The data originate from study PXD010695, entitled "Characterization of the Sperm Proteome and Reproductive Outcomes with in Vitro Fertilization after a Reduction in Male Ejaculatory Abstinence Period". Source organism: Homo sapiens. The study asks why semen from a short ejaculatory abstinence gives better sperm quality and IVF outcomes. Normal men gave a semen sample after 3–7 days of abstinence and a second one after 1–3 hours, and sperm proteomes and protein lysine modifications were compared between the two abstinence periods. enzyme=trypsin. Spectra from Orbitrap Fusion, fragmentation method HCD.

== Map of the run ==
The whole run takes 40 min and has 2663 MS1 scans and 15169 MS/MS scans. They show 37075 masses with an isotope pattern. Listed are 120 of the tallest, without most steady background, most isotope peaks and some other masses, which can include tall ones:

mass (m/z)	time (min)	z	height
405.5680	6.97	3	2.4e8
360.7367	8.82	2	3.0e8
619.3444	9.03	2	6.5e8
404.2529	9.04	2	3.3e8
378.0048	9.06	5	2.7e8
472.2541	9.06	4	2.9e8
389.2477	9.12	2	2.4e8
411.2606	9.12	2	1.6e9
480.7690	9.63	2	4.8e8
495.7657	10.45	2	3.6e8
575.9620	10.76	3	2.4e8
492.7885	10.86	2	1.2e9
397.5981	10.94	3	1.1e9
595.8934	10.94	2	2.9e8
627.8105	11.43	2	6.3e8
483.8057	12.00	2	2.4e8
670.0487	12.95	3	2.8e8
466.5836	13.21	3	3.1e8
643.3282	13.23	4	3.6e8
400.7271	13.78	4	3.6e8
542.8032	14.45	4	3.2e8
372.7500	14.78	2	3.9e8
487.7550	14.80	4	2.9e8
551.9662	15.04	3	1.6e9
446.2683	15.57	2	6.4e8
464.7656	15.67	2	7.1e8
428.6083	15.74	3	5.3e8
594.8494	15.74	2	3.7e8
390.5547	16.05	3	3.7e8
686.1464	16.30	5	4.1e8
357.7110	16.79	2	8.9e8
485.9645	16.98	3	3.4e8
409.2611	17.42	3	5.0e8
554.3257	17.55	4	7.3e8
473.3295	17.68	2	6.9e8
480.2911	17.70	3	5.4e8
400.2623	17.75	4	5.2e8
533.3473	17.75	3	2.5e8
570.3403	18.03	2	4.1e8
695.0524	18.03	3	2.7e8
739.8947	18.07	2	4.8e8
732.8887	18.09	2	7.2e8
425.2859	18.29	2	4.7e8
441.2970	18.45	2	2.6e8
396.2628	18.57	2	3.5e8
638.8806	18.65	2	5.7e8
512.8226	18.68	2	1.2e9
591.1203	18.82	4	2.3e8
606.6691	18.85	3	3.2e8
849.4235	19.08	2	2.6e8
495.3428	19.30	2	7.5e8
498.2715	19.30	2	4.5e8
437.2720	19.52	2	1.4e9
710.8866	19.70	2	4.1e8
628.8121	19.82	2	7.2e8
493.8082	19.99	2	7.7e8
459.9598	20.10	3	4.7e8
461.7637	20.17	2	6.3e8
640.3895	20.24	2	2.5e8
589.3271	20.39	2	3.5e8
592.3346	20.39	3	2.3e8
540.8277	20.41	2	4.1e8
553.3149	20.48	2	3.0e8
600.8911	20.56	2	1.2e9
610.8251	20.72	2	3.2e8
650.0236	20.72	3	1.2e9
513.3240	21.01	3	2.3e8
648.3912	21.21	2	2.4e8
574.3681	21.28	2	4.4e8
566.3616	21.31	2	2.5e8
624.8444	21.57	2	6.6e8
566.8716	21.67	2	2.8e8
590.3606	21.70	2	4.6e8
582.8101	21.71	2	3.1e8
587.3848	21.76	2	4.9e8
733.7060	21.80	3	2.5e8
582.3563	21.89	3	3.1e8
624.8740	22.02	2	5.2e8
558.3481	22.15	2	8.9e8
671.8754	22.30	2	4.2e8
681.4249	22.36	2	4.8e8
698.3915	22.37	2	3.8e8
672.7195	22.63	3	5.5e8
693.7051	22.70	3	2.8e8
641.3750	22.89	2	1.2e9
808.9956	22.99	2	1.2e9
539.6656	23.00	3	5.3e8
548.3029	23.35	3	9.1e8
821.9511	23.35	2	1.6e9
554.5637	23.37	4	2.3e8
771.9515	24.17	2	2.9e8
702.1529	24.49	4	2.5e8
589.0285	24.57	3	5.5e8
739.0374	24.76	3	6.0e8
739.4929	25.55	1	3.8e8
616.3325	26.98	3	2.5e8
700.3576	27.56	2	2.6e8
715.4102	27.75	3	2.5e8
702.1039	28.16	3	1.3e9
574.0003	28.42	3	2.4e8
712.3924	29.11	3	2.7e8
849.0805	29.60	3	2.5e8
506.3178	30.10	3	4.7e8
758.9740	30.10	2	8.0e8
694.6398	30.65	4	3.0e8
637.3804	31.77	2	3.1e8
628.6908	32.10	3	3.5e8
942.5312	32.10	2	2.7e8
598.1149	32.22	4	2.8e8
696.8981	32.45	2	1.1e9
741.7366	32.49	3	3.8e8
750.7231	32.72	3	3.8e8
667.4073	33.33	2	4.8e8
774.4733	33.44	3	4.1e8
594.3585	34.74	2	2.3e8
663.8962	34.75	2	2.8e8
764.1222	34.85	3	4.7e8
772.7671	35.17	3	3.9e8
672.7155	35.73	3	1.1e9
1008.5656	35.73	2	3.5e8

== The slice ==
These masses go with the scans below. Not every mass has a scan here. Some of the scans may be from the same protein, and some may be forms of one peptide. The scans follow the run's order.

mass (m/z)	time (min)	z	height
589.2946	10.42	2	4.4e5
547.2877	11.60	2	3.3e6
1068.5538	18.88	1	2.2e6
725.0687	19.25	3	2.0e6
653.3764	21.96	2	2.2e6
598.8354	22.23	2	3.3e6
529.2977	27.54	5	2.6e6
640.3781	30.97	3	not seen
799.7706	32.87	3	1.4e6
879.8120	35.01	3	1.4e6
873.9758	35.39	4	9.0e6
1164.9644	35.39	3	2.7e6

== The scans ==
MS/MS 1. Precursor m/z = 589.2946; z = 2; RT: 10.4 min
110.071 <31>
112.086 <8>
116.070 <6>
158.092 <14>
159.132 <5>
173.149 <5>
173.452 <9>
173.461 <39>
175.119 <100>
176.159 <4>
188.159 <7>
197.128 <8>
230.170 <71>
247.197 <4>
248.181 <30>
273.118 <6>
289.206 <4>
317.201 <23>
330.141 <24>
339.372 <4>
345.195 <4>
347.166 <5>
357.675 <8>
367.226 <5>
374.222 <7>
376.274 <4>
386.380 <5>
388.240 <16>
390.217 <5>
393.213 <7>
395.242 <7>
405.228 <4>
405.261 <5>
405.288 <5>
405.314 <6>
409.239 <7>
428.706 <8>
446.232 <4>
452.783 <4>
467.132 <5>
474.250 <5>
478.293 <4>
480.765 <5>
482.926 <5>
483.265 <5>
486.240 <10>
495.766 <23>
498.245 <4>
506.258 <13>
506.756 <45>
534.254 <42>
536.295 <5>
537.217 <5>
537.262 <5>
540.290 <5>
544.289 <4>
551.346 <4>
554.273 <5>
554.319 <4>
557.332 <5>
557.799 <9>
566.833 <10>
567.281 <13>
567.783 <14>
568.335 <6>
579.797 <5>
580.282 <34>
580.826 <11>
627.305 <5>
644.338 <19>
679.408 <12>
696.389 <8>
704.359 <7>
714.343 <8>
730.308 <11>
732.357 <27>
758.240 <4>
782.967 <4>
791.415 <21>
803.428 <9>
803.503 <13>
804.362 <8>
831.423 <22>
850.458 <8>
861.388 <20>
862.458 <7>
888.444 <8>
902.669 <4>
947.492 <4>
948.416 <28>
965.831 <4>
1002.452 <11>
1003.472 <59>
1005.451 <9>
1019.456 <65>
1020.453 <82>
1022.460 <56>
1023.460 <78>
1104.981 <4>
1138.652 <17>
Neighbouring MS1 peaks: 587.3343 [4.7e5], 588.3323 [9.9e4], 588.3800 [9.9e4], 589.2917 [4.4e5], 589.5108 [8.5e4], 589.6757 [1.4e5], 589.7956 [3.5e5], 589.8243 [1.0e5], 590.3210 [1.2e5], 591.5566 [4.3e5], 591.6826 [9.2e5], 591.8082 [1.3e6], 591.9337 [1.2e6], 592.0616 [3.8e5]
Putative IDs:
#1 (+229.16)-SGC(+57.02)PTVGDR 99%
Protein: Alpha-1,6-mannosylglycoprotein 6-beta-N-acetylglucosaminyltransferase A (MGAT5, Q09328)
Annotated peaks:
- 175.119: y1
- 347.166: y3
- 446.232: y4
- 644.338: y6
- 804.362: y7
- 861.388: y8
- 317.201: b1
- 374.222: b2
- 534.254: b3
- 732.357: b5
- 831.423: b6
- 888.444: b7
- 1003.472: b8
- 158.092: y1-NH3
- 273.118: y2-NH3
- 330.141: y3-NH3
- 627.305: y6-NH3
- 714.343: b5-H2O
- 289.206: a1
- 506.258: a3
- 704.359: a5
- 803.428: a6
- 580.282: precursor-H2O^2
- 112.086: immonium R-NH3
- 230.170: intact tag

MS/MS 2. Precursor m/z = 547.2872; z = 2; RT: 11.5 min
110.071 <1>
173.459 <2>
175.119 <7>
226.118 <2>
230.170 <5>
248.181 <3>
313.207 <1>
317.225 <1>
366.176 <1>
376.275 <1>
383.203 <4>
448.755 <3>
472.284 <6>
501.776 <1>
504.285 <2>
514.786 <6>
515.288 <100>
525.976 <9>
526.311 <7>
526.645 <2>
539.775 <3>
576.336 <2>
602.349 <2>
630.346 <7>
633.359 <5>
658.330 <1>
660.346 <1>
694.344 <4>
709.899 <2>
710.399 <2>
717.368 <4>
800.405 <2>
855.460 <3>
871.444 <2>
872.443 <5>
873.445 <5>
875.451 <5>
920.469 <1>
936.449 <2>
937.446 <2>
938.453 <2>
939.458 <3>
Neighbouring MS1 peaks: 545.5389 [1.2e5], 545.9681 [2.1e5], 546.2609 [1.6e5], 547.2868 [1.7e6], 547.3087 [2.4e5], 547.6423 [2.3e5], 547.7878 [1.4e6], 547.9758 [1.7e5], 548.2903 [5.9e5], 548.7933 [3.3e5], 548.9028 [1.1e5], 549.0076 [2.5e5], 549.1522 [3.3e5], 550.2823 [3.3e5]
Putative IDs:
#1 (+229.16)-M(+15.99)GPYPQR 90%
Protein: Hypoxia up-regulated protein 1 (HYOU1, Q9Y4L1)
Annotated peaks:
- 175.119: y1
- 660.346: y5
- 717.368: y6
- 694.344: b4
- 383.203: y3-NH3
- 630.346: b4-CH4SO
- 855.460: b6-CH4SO
- 515.288: precursor-CH4SO^2
- 230.170: intact tag

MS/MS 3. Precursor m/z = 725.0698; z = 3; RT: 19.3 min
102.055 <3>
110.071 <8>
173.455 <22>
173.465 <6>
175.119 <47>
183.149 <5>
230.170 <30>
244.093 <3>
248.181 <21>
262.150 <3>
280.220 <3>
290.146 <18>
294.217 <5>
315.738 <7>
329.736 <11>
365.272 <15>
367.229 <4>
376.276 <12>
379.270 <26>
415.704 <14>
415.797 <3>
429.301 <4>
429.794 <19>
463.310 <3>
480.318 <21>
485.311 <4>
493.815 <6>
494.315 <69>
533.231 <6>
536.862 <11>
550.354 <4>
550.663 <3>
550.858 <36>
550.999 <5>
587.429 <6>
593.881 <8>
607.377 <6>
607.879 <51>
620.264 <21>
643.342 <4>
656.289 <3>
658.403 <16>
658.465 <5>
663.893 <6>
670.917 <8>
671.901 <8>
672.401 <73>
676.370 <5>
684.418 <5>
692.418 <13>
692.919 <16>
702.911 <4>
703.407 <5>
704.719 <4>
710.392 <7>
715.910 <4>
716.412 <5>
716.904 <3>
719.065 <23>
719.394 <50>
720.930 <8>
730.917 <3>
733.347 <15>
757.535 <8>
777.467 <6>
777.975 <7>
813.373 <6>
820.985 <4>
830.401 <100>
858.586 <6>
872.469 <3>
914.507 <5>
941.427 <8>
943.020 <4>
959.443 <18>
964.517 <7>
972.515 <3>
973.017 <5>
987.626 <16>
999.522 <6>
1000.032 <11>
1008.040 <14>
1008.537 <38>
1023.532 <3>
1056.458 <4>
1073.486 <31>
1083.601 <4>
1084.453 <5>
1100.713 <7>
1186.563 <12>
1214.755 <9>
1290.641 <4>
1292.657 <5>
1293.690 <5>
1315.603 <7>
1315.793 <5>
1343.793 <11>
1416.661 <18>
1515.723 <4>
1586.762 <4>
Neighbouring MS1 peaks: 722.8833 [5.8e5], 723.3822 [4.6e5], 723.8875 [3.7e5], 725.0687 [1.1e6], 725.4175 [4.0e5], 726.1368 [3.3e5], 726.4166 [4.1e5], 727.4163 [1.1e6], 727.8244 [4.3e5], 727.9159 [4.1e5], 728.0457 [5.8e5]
Putative IDs:
#1 (+229.16)-K(+229.16)AVTELNEPLSNEDR 99%
Protein: 14-3-3 protein eta (YWHAH, Q04917)
Annotated peaks:
- 175.119: y1
- 290.146: y2
- 533.231: y4
- 620.264: y5
- 733.347: y6
- 830.401: y7
- 415.704: y7^2
- 959.443: y8
- 1073.486: y9
- 1186.563: y10
- 1315.603: y11
- 1416.661: y12
- 1515.723: y13
- 1586.762: y14
- 587.429: b1
- 294.217: b1^2
- 658.465: b2
- 329.736: b2^2
- 757.535: b3
- 379.270: b3^2
- 858.586: b4
- 429.794: b4^2
- 987.626: b5
- 494.315: b5^2
- 1100.713: b6
- 550.858: b6^2
- 1214.755: b7
- 607.879: b7^2
- 1343.793: b8
- 672.401: b8^2
- 720.930: b9^2
- 777.467: b10^2
- 820.985: b11^2
- 1000.032: b14^2
- 813.373: y7-NH3
- 941.427: y8-H2O
- 1056.458: y9-NH3
- 485.311: b5-H2O^2
- 663.893: b8-NH3^2
- 1315.793: a8
- 719.065: precursor-H2O^3
- 719.394: precursor-NH3^3
- 244.093: int(NE)
- 656.289: int(PLSNED)
- 102.055: immonium E
- 230.170: intact tag
- 777.975: b10^2 isotope

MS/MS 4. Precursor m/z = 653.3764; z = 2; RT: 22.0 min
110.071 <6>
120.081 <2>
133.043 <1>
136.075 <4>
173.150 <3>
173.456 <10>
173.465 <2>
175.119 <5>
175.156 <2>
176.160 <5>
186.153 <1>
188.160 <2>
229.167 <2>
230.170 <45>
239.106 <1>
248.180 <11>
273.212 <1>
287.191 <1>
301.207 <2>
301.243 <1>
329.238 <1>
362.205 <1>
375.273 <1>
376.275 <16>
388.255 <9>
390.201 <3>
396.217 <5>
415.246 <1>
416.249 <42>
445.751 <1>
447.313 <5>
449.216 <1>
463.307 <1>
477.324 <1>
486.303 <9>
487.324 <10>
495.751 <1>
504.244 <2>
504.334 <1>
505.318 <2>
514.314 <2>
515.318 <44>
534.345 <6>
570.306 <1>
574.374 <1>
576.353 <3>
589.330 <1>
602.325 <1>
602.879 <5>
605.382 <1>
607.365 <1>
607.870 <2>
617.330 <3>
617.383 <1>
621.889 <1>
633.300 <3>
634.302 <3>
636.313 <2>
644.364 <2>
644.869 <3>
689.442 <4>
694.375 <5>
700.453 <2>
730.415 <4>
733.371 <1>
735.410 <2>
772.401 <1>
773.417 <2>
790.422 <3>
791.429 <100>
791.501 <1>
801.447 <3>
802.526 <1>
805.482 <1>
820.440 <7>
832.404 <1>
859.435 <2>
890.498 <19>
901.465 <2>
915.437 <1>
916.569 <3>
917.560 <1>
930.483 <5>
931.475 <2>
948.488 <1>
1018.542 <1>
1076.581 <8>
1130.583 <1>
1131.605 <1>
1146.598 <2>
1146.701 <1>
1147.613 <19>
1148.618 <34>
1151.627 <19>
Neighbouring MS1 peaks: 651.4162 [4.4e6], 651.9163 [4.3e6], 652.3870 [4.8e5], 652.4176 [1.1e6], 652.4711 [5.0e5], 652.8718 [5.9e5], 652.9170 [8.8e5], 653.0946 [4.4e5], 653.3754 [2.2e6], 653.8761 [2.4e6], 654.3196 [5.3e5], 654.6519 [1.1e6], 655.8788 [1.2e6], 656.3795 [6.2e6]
Putative IDs:
#1 (+229.16)-WVPC(+57.02)SAK(+229.16) 99%
Protein: Dynein axonemal assembly factor 10 (DNAAF10, Q96MX6)
Annotated peaks:
- 376.275: y1
- 447.313: y2
- 534.345: y3
- 694.375: y4
- 791.429: y5
- 396.217: y5^2
- 890.498: y6
- 445.751: y6^2
- 416.249: b1
- 515.318: b2
- 772.401: b4
- 859.435: b5
- 773.417: y5-H2O
- 388.255: a1
- 487.324: a2
- 644.364: precursor-H2O^2
- 133.043: immonium C(cam)
- 230.170: intact tag
Another precursor seems to contribute: (+229.16)-C(+57.02)NLLAEK(+229.16)/2 at m/z 653.39, with b2 504.244, y2 505.318, y3 576.353, b3 617.330, y4 689.442, b4 730.415, b5 801.447, y5 802.526, y6 916.569

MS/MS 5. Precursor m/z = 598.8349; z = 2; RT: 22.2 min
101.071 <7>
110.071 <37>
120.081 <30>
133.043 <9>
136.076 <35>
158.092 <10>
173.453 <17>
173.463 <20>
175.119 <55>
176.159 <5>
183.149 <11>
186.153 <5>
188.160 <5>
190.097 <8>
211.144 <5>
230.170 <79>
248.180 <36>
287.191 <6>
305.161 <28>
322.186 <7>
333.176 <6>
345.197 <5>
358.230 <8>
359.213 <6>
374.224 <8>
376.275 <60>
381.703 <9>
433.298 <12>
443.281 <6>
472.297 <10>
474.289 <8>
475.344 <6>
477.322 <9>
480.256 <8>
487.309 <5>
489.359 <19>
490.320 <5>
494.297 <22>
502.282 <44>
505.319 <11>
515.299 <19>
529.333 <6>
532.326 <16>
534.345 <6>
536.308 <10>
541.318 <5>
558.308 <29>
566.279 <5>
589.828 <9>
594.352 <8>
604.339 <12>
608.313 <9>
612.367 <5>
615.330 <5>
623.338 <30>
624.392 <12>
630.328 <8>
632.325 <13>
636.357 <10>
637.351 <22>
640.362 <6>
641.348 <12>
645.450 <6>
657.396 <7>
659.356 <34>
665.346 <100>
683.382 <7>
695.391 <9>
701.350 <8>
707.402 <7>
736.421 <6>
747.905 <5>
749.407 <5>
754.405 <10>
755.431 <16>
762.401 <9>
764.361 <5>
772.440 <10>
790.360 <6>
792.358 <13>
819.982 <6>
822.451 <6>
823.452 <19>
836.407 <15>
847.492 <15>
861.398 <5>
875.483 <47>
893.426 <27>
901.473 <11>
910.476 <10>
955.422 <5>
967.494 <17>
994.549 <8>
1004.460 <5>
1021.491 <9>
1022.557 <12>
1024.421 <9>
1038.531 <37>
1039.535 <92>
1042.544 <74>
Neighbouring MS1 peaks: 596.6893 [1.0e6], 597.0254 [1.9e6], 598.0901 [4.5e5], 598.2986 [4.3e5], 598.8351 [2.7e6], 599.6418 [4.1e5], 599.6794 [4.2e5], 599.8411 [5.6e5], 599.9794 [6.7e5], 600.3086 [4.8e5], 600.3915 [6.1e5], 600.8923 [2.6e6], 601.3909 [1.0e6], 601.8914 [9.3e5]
Putative IDs:
#1 (+229.16)-GSQYPIFR 99%
Protein: Thrombospondin type-1 domain-containing protein 4 (THSD4, Q6ZMP0)
Annotated peaks:
- 175.119: y1
- 322.186: y2
- 532.326: y4
- 695.391: y5
- 823.452: y6
- 910.476: y7
- 287.191: b1
- 374.224: b2
- 502.282: b3
- 665.346: b4
- 762.401: b5
- 875.483: b6
- 1022.557: b7
- 158.092: y1-NH3
- 305.161: y2-NH3
- 515.299: y4-NH3
- 474.289: a3
- 637.351: a4
- 847.492: a6
- 994.549: a7
- 589.828: precursor-H2O^2
- 101.071: immonium Q
- 120.081: immonium F
- 136.076: immonium Y
- 230.170: intact tag

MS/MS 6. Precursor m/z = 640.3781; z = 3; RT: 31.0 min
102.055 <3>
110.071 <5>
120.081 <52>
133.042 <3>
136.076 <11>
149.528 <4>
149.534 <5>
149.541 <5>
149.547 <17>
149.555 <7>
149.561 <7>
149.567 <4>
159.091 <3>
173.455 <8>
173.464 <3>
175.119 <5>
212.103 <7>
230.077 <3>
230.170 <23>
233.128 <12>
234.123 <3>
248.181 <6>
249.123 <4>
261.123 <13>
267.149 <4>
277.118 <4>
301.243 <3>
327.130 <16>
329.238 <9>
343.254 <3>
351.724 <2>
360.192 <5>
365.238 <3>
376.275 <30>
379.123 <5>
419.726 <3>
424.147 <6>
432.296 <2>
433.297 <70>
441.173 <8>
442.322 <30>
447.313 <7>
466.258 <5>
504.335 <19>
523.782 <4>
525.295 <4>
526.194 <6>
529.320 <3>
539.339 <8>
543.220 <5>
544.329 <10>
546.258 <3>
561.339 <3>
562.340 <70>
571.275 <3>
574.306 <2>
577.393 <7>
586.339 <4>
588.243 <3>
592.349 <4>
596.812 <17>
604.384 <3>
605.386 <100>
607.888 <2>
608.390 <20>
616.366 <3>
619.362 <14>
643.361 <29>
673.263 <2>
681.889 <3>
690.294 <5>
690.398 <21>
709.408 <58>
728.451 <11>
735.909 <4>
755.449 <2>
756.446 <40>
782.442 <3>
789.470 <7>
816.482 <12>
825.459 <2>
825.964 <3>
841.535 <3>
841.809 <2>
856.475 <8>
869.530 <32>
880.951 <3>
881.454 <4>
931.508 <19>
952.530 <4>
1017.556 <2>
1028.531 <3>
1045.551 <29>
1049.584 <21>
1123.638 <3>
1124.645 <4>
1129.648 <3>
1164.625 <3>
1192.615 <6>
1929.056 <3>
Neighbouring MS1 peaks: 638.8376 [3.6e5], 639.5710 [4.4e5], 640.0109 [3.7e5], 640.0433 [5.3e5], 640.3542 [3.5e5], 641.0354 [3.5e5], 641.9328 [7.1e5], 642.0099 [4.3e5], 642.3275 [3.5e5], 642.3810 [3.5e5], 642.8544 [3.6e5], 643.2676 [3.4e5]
Putative IDs:
#1 (+229.16)-LGENIIPYVADGAK(+229.16) via the M+1 peak 99%
Protein: tRNA (32-2'-O)-methyltransferase regulator THADA (THADA, Q6YHU6)
Annotated peaks:
- 376.275: y1
- 447.313: y2
- 504.335: y3
- 619.362: y4
- 690.398: y5
- 789.470: y6
- 952.530: y7
- 1049.584: y8
- 525.295: y8^2
- 343.254: b1
- 529.320: b3
- 643.361: b4
- 756.446: b5
- 869.530: b6
- 1129.648: b8
- 728.451: a5
- 841.535: a6
- 360.192: int(PYV)
- 546.258: int(PYVAD)
- 102.055: immonium E
- 136.076: immonium Y
- 230.170: intact tag

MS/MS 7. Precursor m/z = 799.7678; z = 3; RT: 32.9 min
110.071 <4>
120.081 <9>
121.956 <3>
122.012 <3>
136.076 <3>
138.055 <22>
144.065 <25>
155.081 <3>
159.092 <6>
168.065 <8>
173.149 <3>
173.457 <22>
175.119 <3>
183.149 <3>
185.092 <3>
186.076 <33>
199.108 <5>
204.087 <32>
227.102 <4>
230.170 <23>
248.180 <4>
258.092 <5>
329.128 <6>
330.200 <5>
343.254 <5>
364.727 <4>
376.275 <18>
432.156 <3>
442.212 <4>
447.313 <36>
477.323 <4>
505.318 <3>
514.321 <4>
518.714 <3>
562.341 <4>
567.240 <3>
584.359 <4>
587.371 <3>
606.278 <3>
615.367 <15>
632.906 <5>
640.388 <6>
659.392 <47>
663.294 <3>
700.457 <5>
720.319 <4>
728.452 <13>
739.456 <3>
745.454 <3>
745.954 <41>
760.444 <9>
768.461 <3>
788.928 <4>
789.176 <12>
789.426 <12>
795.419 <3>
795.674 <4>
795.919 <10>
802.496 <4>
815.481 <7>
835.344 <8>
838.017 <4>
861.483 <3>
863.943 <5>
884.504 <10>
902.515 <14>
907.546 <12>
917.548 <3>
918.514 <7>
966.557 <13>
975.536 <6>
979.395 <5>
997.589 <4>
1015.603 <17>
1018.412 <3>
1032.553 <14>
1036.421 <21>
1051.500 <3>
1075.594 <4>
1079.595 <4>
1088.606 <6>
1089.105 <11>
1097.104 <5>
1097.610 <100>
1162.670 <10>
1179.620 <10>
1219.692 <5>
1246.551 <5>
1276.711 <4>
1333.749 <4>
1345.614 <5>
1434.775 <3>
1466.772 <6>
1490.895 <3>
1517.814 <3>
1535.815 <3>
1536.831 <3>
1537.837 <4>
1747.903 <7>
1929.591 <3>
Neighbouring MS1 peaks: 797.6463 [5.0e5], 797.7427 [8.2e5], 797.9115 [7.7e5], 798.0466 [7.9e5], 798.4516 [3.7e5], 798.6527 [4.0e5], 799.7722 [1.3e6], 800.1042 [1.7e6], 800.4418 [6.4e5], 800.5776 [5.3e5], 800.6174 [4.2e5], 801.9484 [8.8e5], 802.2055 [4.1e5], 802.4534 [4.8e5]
Putative IDs:
#1 (+229.16)-LGNTISSLFGGGTTPDAK(+229.16) and O-linked sugar of composition HexNAc1 (+203.079 Da), position not fixed by the fragments 90%
Protein: Hypoxia up-regulated protein 1 (HYOU1, Q9Y4L1)
Annotated peaks:
- 376.275: y1
- 447.313: y2
- 562.341: y3
- 659.392: y4
- 330.200: y4^2
- 760.444: y5
- 861.483: y6
- 918.514: y7
- 975.536: y8
- 1032.553: y9
- 1179.620: y10
- 1466.772: y13
- 343.254: b1
- 514.321: b3
- 615.367: b4
- 728.452: b5
- 815.481: b6
- 902.515: b7
- 1015.603: b8
- 1162.670: b9
- 1219.692: b10
- 1276.711: b11
- 1333.749: b12
- 1434.775: b13
- 1535.815: b14
- 1747.903: b16
- 884.504: b7-H2O
- 997.589: b8-H2O
- 1517.814: b14-H2O
- 587.371: a4
- 700.457: a5
- 138.055: HexNAc fragment
- 144.065: HexNAc fragment
- 168.065: HexNAc-2H2O
- 186.076: HexNAc-H2O
- 204.087: HexNAc
- 1097.610: Y0^2
- 199.108: int(TP)
- 120.081: immonium F
- 230.170: intact tag
- 1536.831: b14 isotope
- 1537.837: b14 2nd isotope

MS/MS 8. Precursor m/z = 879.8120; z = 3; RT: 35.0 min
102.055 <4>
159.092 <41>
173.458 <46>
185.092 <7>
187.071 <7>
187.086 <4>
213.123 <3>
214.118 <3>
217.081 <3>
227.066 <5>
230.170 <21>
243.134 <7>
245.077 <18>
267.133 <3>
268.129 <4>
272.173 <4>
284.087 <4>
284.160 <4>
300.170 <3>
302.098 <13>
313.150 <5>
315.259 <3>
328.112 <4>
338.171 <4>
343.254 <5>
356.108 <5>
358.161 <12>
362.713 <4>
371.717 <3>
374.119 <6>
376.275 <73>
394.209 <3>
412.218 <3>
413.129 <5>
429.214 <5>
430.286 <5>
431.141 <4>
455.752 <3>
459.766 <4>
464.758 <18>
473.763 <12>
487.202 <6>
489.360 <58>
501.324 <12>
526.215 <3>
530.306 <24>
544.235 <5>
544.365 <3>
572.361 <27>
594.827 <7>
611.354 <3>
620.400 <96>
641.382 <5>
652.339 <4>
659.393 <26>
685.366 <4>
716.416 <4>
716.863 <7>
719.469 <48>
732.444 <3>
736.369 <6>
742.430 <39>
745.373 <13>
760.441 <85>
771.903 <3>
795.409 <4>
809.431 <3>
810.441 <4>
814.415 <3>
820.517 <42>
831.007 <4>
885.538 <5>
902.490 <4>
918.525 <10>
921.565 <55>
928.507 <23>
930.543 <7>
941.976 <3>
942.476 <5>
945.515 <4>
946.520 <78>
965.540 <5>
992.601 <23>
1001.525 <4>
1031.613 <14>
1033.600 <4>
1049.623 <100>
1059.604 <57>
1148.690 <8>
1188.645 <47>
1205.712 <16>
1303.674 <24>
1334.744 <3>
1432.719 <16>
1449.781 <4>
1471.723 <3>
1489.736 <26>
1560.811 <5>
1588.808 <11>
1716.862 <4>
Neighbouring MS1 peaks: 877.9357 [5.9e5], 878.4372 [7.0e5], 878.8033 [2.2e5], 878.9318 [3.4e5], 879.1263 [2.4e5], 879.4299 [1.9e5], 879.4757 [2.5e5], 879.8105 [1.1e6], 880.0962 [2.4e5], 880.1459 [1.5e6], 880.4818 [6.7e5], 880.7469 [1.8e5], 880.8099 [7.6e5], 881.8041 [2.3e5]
Putative IDs:
#1 (+229.16)-LSAASTWLEDEGVGATTVMLK(+229.16) 99%
Protein: Hypoxia up-regulated protein 1 (HYOU1, Q9Y4L1)
Annotated peaks:
- 376.275: y1
- 489.360: y2
- 620.400: y3
- 719.469: y4
- 820.517: y5
- 921.565: y6
- 992.601: y7
- 1049.623: y8
- 1148.690: y9
- 1205.712: y10
- 1334.744: y11
- 1449.781: y12
- 343.254: b1
- 430.286: b2
- 501.324: b3
- 572.361: b4
- 659.393: b5
- 760.441: b6
- 946.520: b7
- 1059.604: b8
- 1188.645: b9
- 1303.674: b10
- 1432.719: b11
- 1489.736: b12
- 1588.808: b13
- 1716.862: b15
- 1031.613: y8-H2O
- 1560.811: y13-H2O
- 641.382: b5-H2O
- 742.430: b6-H2O
- 928.507: b7-H2O
- 1471.723: b12-H2O
- 315.259: a1
- 544.365: a4
- 732.444: a6
- 918.525: a7
- 187.071: int(EG)
- 214.118: int(GVG)
- 217.081: int(ED-CO)
- 227.066: int(ED-H2O)
- 243.134: int(LE)
- 245.077: int(ED)
- 284.087: int(DEG-H2O)
- 300.170: int(WL)
- 302.098: int(DEG)
- 356.108: int(EDE-H2O)
- 358.161: int(LED)
- 374.119: int(EDE)
- 429.214: int(WLE)
- 431.141: int(EDEG)
- 487.202: int(LEDE)
- 102.055: immonium E
- 159.092: immonium W
- 230.170: intact tag

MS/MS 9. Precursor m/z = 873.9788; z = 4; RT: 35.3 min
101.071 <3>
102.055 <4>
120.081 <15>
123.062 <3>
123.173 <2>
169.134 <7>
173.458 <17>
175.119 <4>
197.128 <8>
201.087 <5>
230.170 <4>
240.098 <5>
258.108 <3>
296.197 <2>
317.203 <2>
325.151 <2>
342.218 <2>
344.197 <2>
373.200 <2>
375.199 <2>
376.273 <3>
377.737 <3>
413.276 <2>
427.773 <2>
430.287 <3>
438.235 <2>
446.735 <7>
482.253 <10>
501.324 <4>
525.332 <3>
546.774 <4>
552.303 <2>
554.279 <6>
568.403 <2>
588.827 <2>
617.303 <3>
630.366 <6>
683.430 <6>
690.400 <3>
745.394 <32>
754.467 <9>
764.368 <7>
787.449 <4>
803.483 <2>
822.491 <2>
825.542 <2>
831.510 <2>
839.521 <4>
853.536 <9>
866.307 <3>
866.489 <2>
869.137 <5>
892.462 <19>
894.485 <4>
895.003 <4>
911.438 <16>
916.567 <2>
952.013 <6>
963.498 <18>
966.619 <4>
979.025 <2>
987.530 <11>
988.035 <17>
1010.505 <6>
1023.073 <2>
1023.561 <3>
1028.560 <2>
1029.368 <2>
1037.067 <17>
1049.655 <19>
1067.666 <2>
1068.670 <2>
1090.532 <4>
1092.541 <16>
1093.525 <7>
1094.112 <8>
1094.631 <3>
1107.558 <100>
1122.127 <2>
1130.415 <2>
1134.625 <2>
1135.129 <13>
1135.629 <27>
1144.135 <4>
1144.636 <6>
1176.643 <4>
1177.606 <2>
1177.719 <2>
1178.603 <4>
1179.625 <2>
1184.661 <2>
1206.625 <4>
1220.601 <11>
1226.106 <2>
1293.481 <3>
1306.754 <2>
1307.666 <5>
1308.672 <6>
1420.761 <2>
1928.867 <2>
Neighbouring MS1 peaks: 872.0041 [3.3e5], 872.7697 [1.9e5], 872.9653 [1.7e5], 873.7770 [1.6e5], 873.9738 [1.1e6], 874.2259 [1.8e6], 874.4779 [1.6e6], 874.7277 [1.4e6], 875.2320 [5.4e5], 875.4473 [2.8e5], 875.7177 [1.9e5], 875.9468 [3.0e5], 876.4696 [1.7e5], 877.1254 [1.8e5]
Putative IDs:
#1 (+229.16)-SLAEDFAEQPIK(+229.16)DAVITVPVFFNQAER 99%
Protein: Hypoxia up-regulated protein 1 (HYOU1, Q9Y4L1)
Annotated peaks:
- 175.119: y1
- 375.199: y3
- 617.303: y5
- 764.368: y6
- 911.438: y7
- 1010.505: y8
- 1107.558: y9
- 554.279: y9^2
- 1206.625: y10
- 1307.666: y11
- 1420.761: y12
- 317.203: b1
- 430.287: b2
- 501.324: b3
- 630.366: b4
- 745.394: b5
- 892.462: b6
- 963.498: b7
- 1092.541: b8
- 1220.601: b9
- 952.013: b13^2
- 987.530: b14^2
- 1037.067: b15^2
- 1144.135: b17^2
- 1090.532: y9-NH3
- 1023.073: y16-H2O^2
- 1023.561: y16-NH3^2
- 979.025: b14-NH3^2
- 1028.560: b15-NH3^2
- 1135.129: b17-H2O^2
- 1135.629: b17-NH3^2
- 1184.661: b18-H2O^2
- 169.134: int(VP-CO)
- 197.128: int(VP)
- 201.087: int(AE)
- 240.098: int(EQ-H2O)
- 258.108: int(EQ)
- 296.197: int(VPV)
- 344.197: int(PVF)
- 413.276: int(VITV)
- 568.403: int(PIK(+229.16))
- 683.430: int(PIK(+229.16)D)
- 754.467: int(PIK(+229.16)DA)
- 853.536: int(PIK(+229.16)DAV)
- 101.071: immonium Q
- 102.055: immonium E
- 120.081: immonium F
- 230.170: intact tag
- 988.035: b14^2 isotope
- 1144.636: b17^2 isotope
- 1308.672: y11 isotope

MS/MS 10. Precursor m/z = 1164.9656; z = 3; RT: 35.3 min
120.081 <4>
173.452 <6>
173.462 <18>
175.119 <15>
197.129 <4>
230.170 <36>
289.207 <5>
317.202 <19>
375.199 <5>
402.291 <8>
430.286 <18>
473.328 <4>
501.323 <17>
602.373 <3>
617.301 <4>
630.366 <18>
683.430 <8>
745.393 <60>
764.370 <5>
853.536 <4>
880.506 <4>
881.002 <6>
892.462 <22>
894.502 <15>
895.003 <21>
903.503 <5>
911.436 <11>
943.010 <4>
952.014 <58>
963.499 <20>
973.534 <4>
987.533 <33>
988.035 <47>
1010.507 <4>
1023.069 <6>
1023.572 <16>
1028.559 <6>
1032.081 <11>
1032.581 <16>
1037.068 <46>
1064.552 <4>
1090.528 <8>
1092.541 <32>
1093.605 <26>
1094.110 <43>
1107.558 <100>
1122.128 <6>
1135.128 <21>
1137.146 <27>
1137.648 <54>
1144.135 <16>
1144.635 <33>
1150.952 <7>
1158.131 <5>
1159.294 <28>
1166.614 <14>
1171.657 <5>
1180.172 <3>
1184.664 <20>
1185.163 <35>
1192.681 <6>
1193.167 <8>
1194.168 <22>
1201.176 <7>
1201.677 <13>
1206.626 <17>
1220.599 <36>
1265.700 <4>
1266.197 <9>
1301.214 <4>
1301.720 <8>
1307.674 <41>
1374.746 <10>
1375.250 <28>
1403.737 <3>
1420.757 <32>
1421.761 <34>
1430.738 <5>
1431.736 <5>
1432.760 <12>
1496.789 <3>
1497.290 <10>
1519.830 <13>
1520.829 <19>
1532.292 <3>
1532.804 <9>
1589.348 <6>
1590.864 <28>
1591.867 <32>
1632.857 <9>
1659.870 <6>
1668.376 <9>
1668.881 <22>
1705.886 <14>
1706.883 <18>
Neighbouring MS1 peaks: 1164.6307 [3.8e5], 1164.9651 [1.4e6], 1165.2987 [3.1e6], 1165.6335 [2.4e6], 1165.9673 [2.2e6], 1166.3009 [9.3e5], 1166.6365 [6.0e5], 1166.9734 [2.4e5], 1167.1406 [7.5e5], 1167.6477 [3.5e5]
Same neutral mass as scan 9, at another charge and at about the same time. Recurring here: that scan's y5, y6, y7, y8, y9, y10, y11 and y12.
Putative IDs:
#1 (+229.16)-SLAEDFAEQPIK(+229.16)DAVITVPVFFNQAER 99%
Protein: Hypoxia up-regulated protein 1 (HYOU1, Q9Y4L1)
Annotated peaks:
- 175.119: y1
- 375.199: y3
- 617.301: y5
- 764.370: y6
- 911.436: y7
- 1010.507: y8
- 1107.558: y9
- 1206.626: y10
- 1307.674: y11
- 1420.757: y12
- 1519.830: y13
- 1590.864: y14
- 1705.886: y15
- 1032.081: y16^2
- 1137.146: y18^2
- 1201.176: y19^2
- 1265.700: y20^2
- 1301.214: y21^2
- 1374.746: y22^2
- 1496.789: y24^2
- 1532.292: y25^2
- 317.202: b1
- 430.286: b2
- 501.323: b3
- 630.366: b4
- 745.393: b5
- 892.462: b6
- 963.499: b7
- 1092.541: b8
- 1220.599: b9
- 1430.738: b11
- 894.502: b12^2
- 952.014: b13^2
- 987.533: b14^2
- 1037.068: b15^2
- 1093.605: b16^2
- 1144.135: b17^2
- 1090.528: y9-NH3
- 1403.737: y12-NH3
- 1023.069: y16-H2O^2
- 1023.572: y16-NH3^2
- 943.010: b13-H2O^2
- 1028.559: b15-NH3^2
- 1135.128: b17-H2O^2
- 1184.664: b18-H2O^2
- 1185.163: b18-NH3^2
- 289.207: a1
- 402.291: a2
- 473.328: a3
- 602.373: a4
- 1064.552: a8
- 1159.294: precursor-NH3^3
- 197.129: int(VP)
- 683.430: int(PIK(+229.16)D)
- 853.536: int(PIK(+229.16)DAV)
- 120.081: immonium F
- 230.170: intact tag
- 895.003: b12^2 isotope
- 988.035: b14^2 isotope
- 1032.581: y16^2 isotope
- 1094.110: b16^2 isotope
- 1137.648: y18^2 isotope
- 1144.635: b17^2 isotope
- 1201.677: y19^2 isotope
- 1266.197: y20^2 isotope
- 1301.720: y21^2 isotope
- 1375.250: y22^2 isotope
- 1421.761: y12 isotope
- 1431.736: b11 isotope
- 1497.290: y24^2 isotope
- 1520.829: y13 isotope
- 1532.804: y25^2 isotope
- 1591.867: y14 isotope
- 1706.883: y15 isotope

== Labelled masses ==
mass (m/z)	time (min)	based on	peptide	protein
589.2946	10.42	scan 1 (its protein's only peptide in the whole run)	(+229.16)-SGC(+57.02)PTVGDR	MGAT5 (rests on one peptide)
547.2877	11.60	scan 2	(+229.16)-M(+15.99)GPYPQR	HYOU1
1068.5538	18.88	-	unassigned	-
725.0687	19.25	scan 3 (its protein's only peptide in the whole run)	(+229.16)-K(+229.16)AVTELNEPLSNEDR	YWHAH (rests on one peptide)
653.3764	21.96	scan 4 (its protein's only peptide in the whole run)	(+229.16)-WVPC(+57.02)SAK(+229.16)	DNAAF10 (rests on one peptide)
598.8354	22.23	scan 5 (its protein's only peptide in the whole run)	(+229.16)-GSQYPIFR	THSD4 (rests on one peptide)
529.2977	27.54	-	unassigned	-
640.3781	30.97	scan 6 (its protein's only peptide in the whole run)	(+229.16)-LGENIIPYVADGAK(+229.16) via the M+1 peak	THADA (rests on one peptide)
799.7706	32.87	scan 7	(+229.16)-LGNTISSLFGGGTTPDAK(+229.16) with O-linked sugar of composition HexNAc1 (+203.079 Da) (unlocalised)	HYOU1
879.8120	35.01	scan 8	(+229.16)-LSAASTWLEDEGVGATTVMLK(+229.16)	HYOU1
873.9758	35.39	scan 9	(+229.16)-SLAEDFAEQPIK(+229.16)DAVITVPVFFNQAER	HYOU1
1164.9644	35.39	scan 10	(+229.16)-SLAEDFAEQPIK(+229.16)DAVITVPVFFNQAER	HYOU1

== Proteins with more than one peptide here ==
- Scans 2, 7, 8, 9 and 10: 4 peptides of Hypoxia up-regulated protein 1 (HYOU1, Q9Y4L1). These scans cover residues 159-185, 473-479, 577-594 and 775-795 of its 999 residues.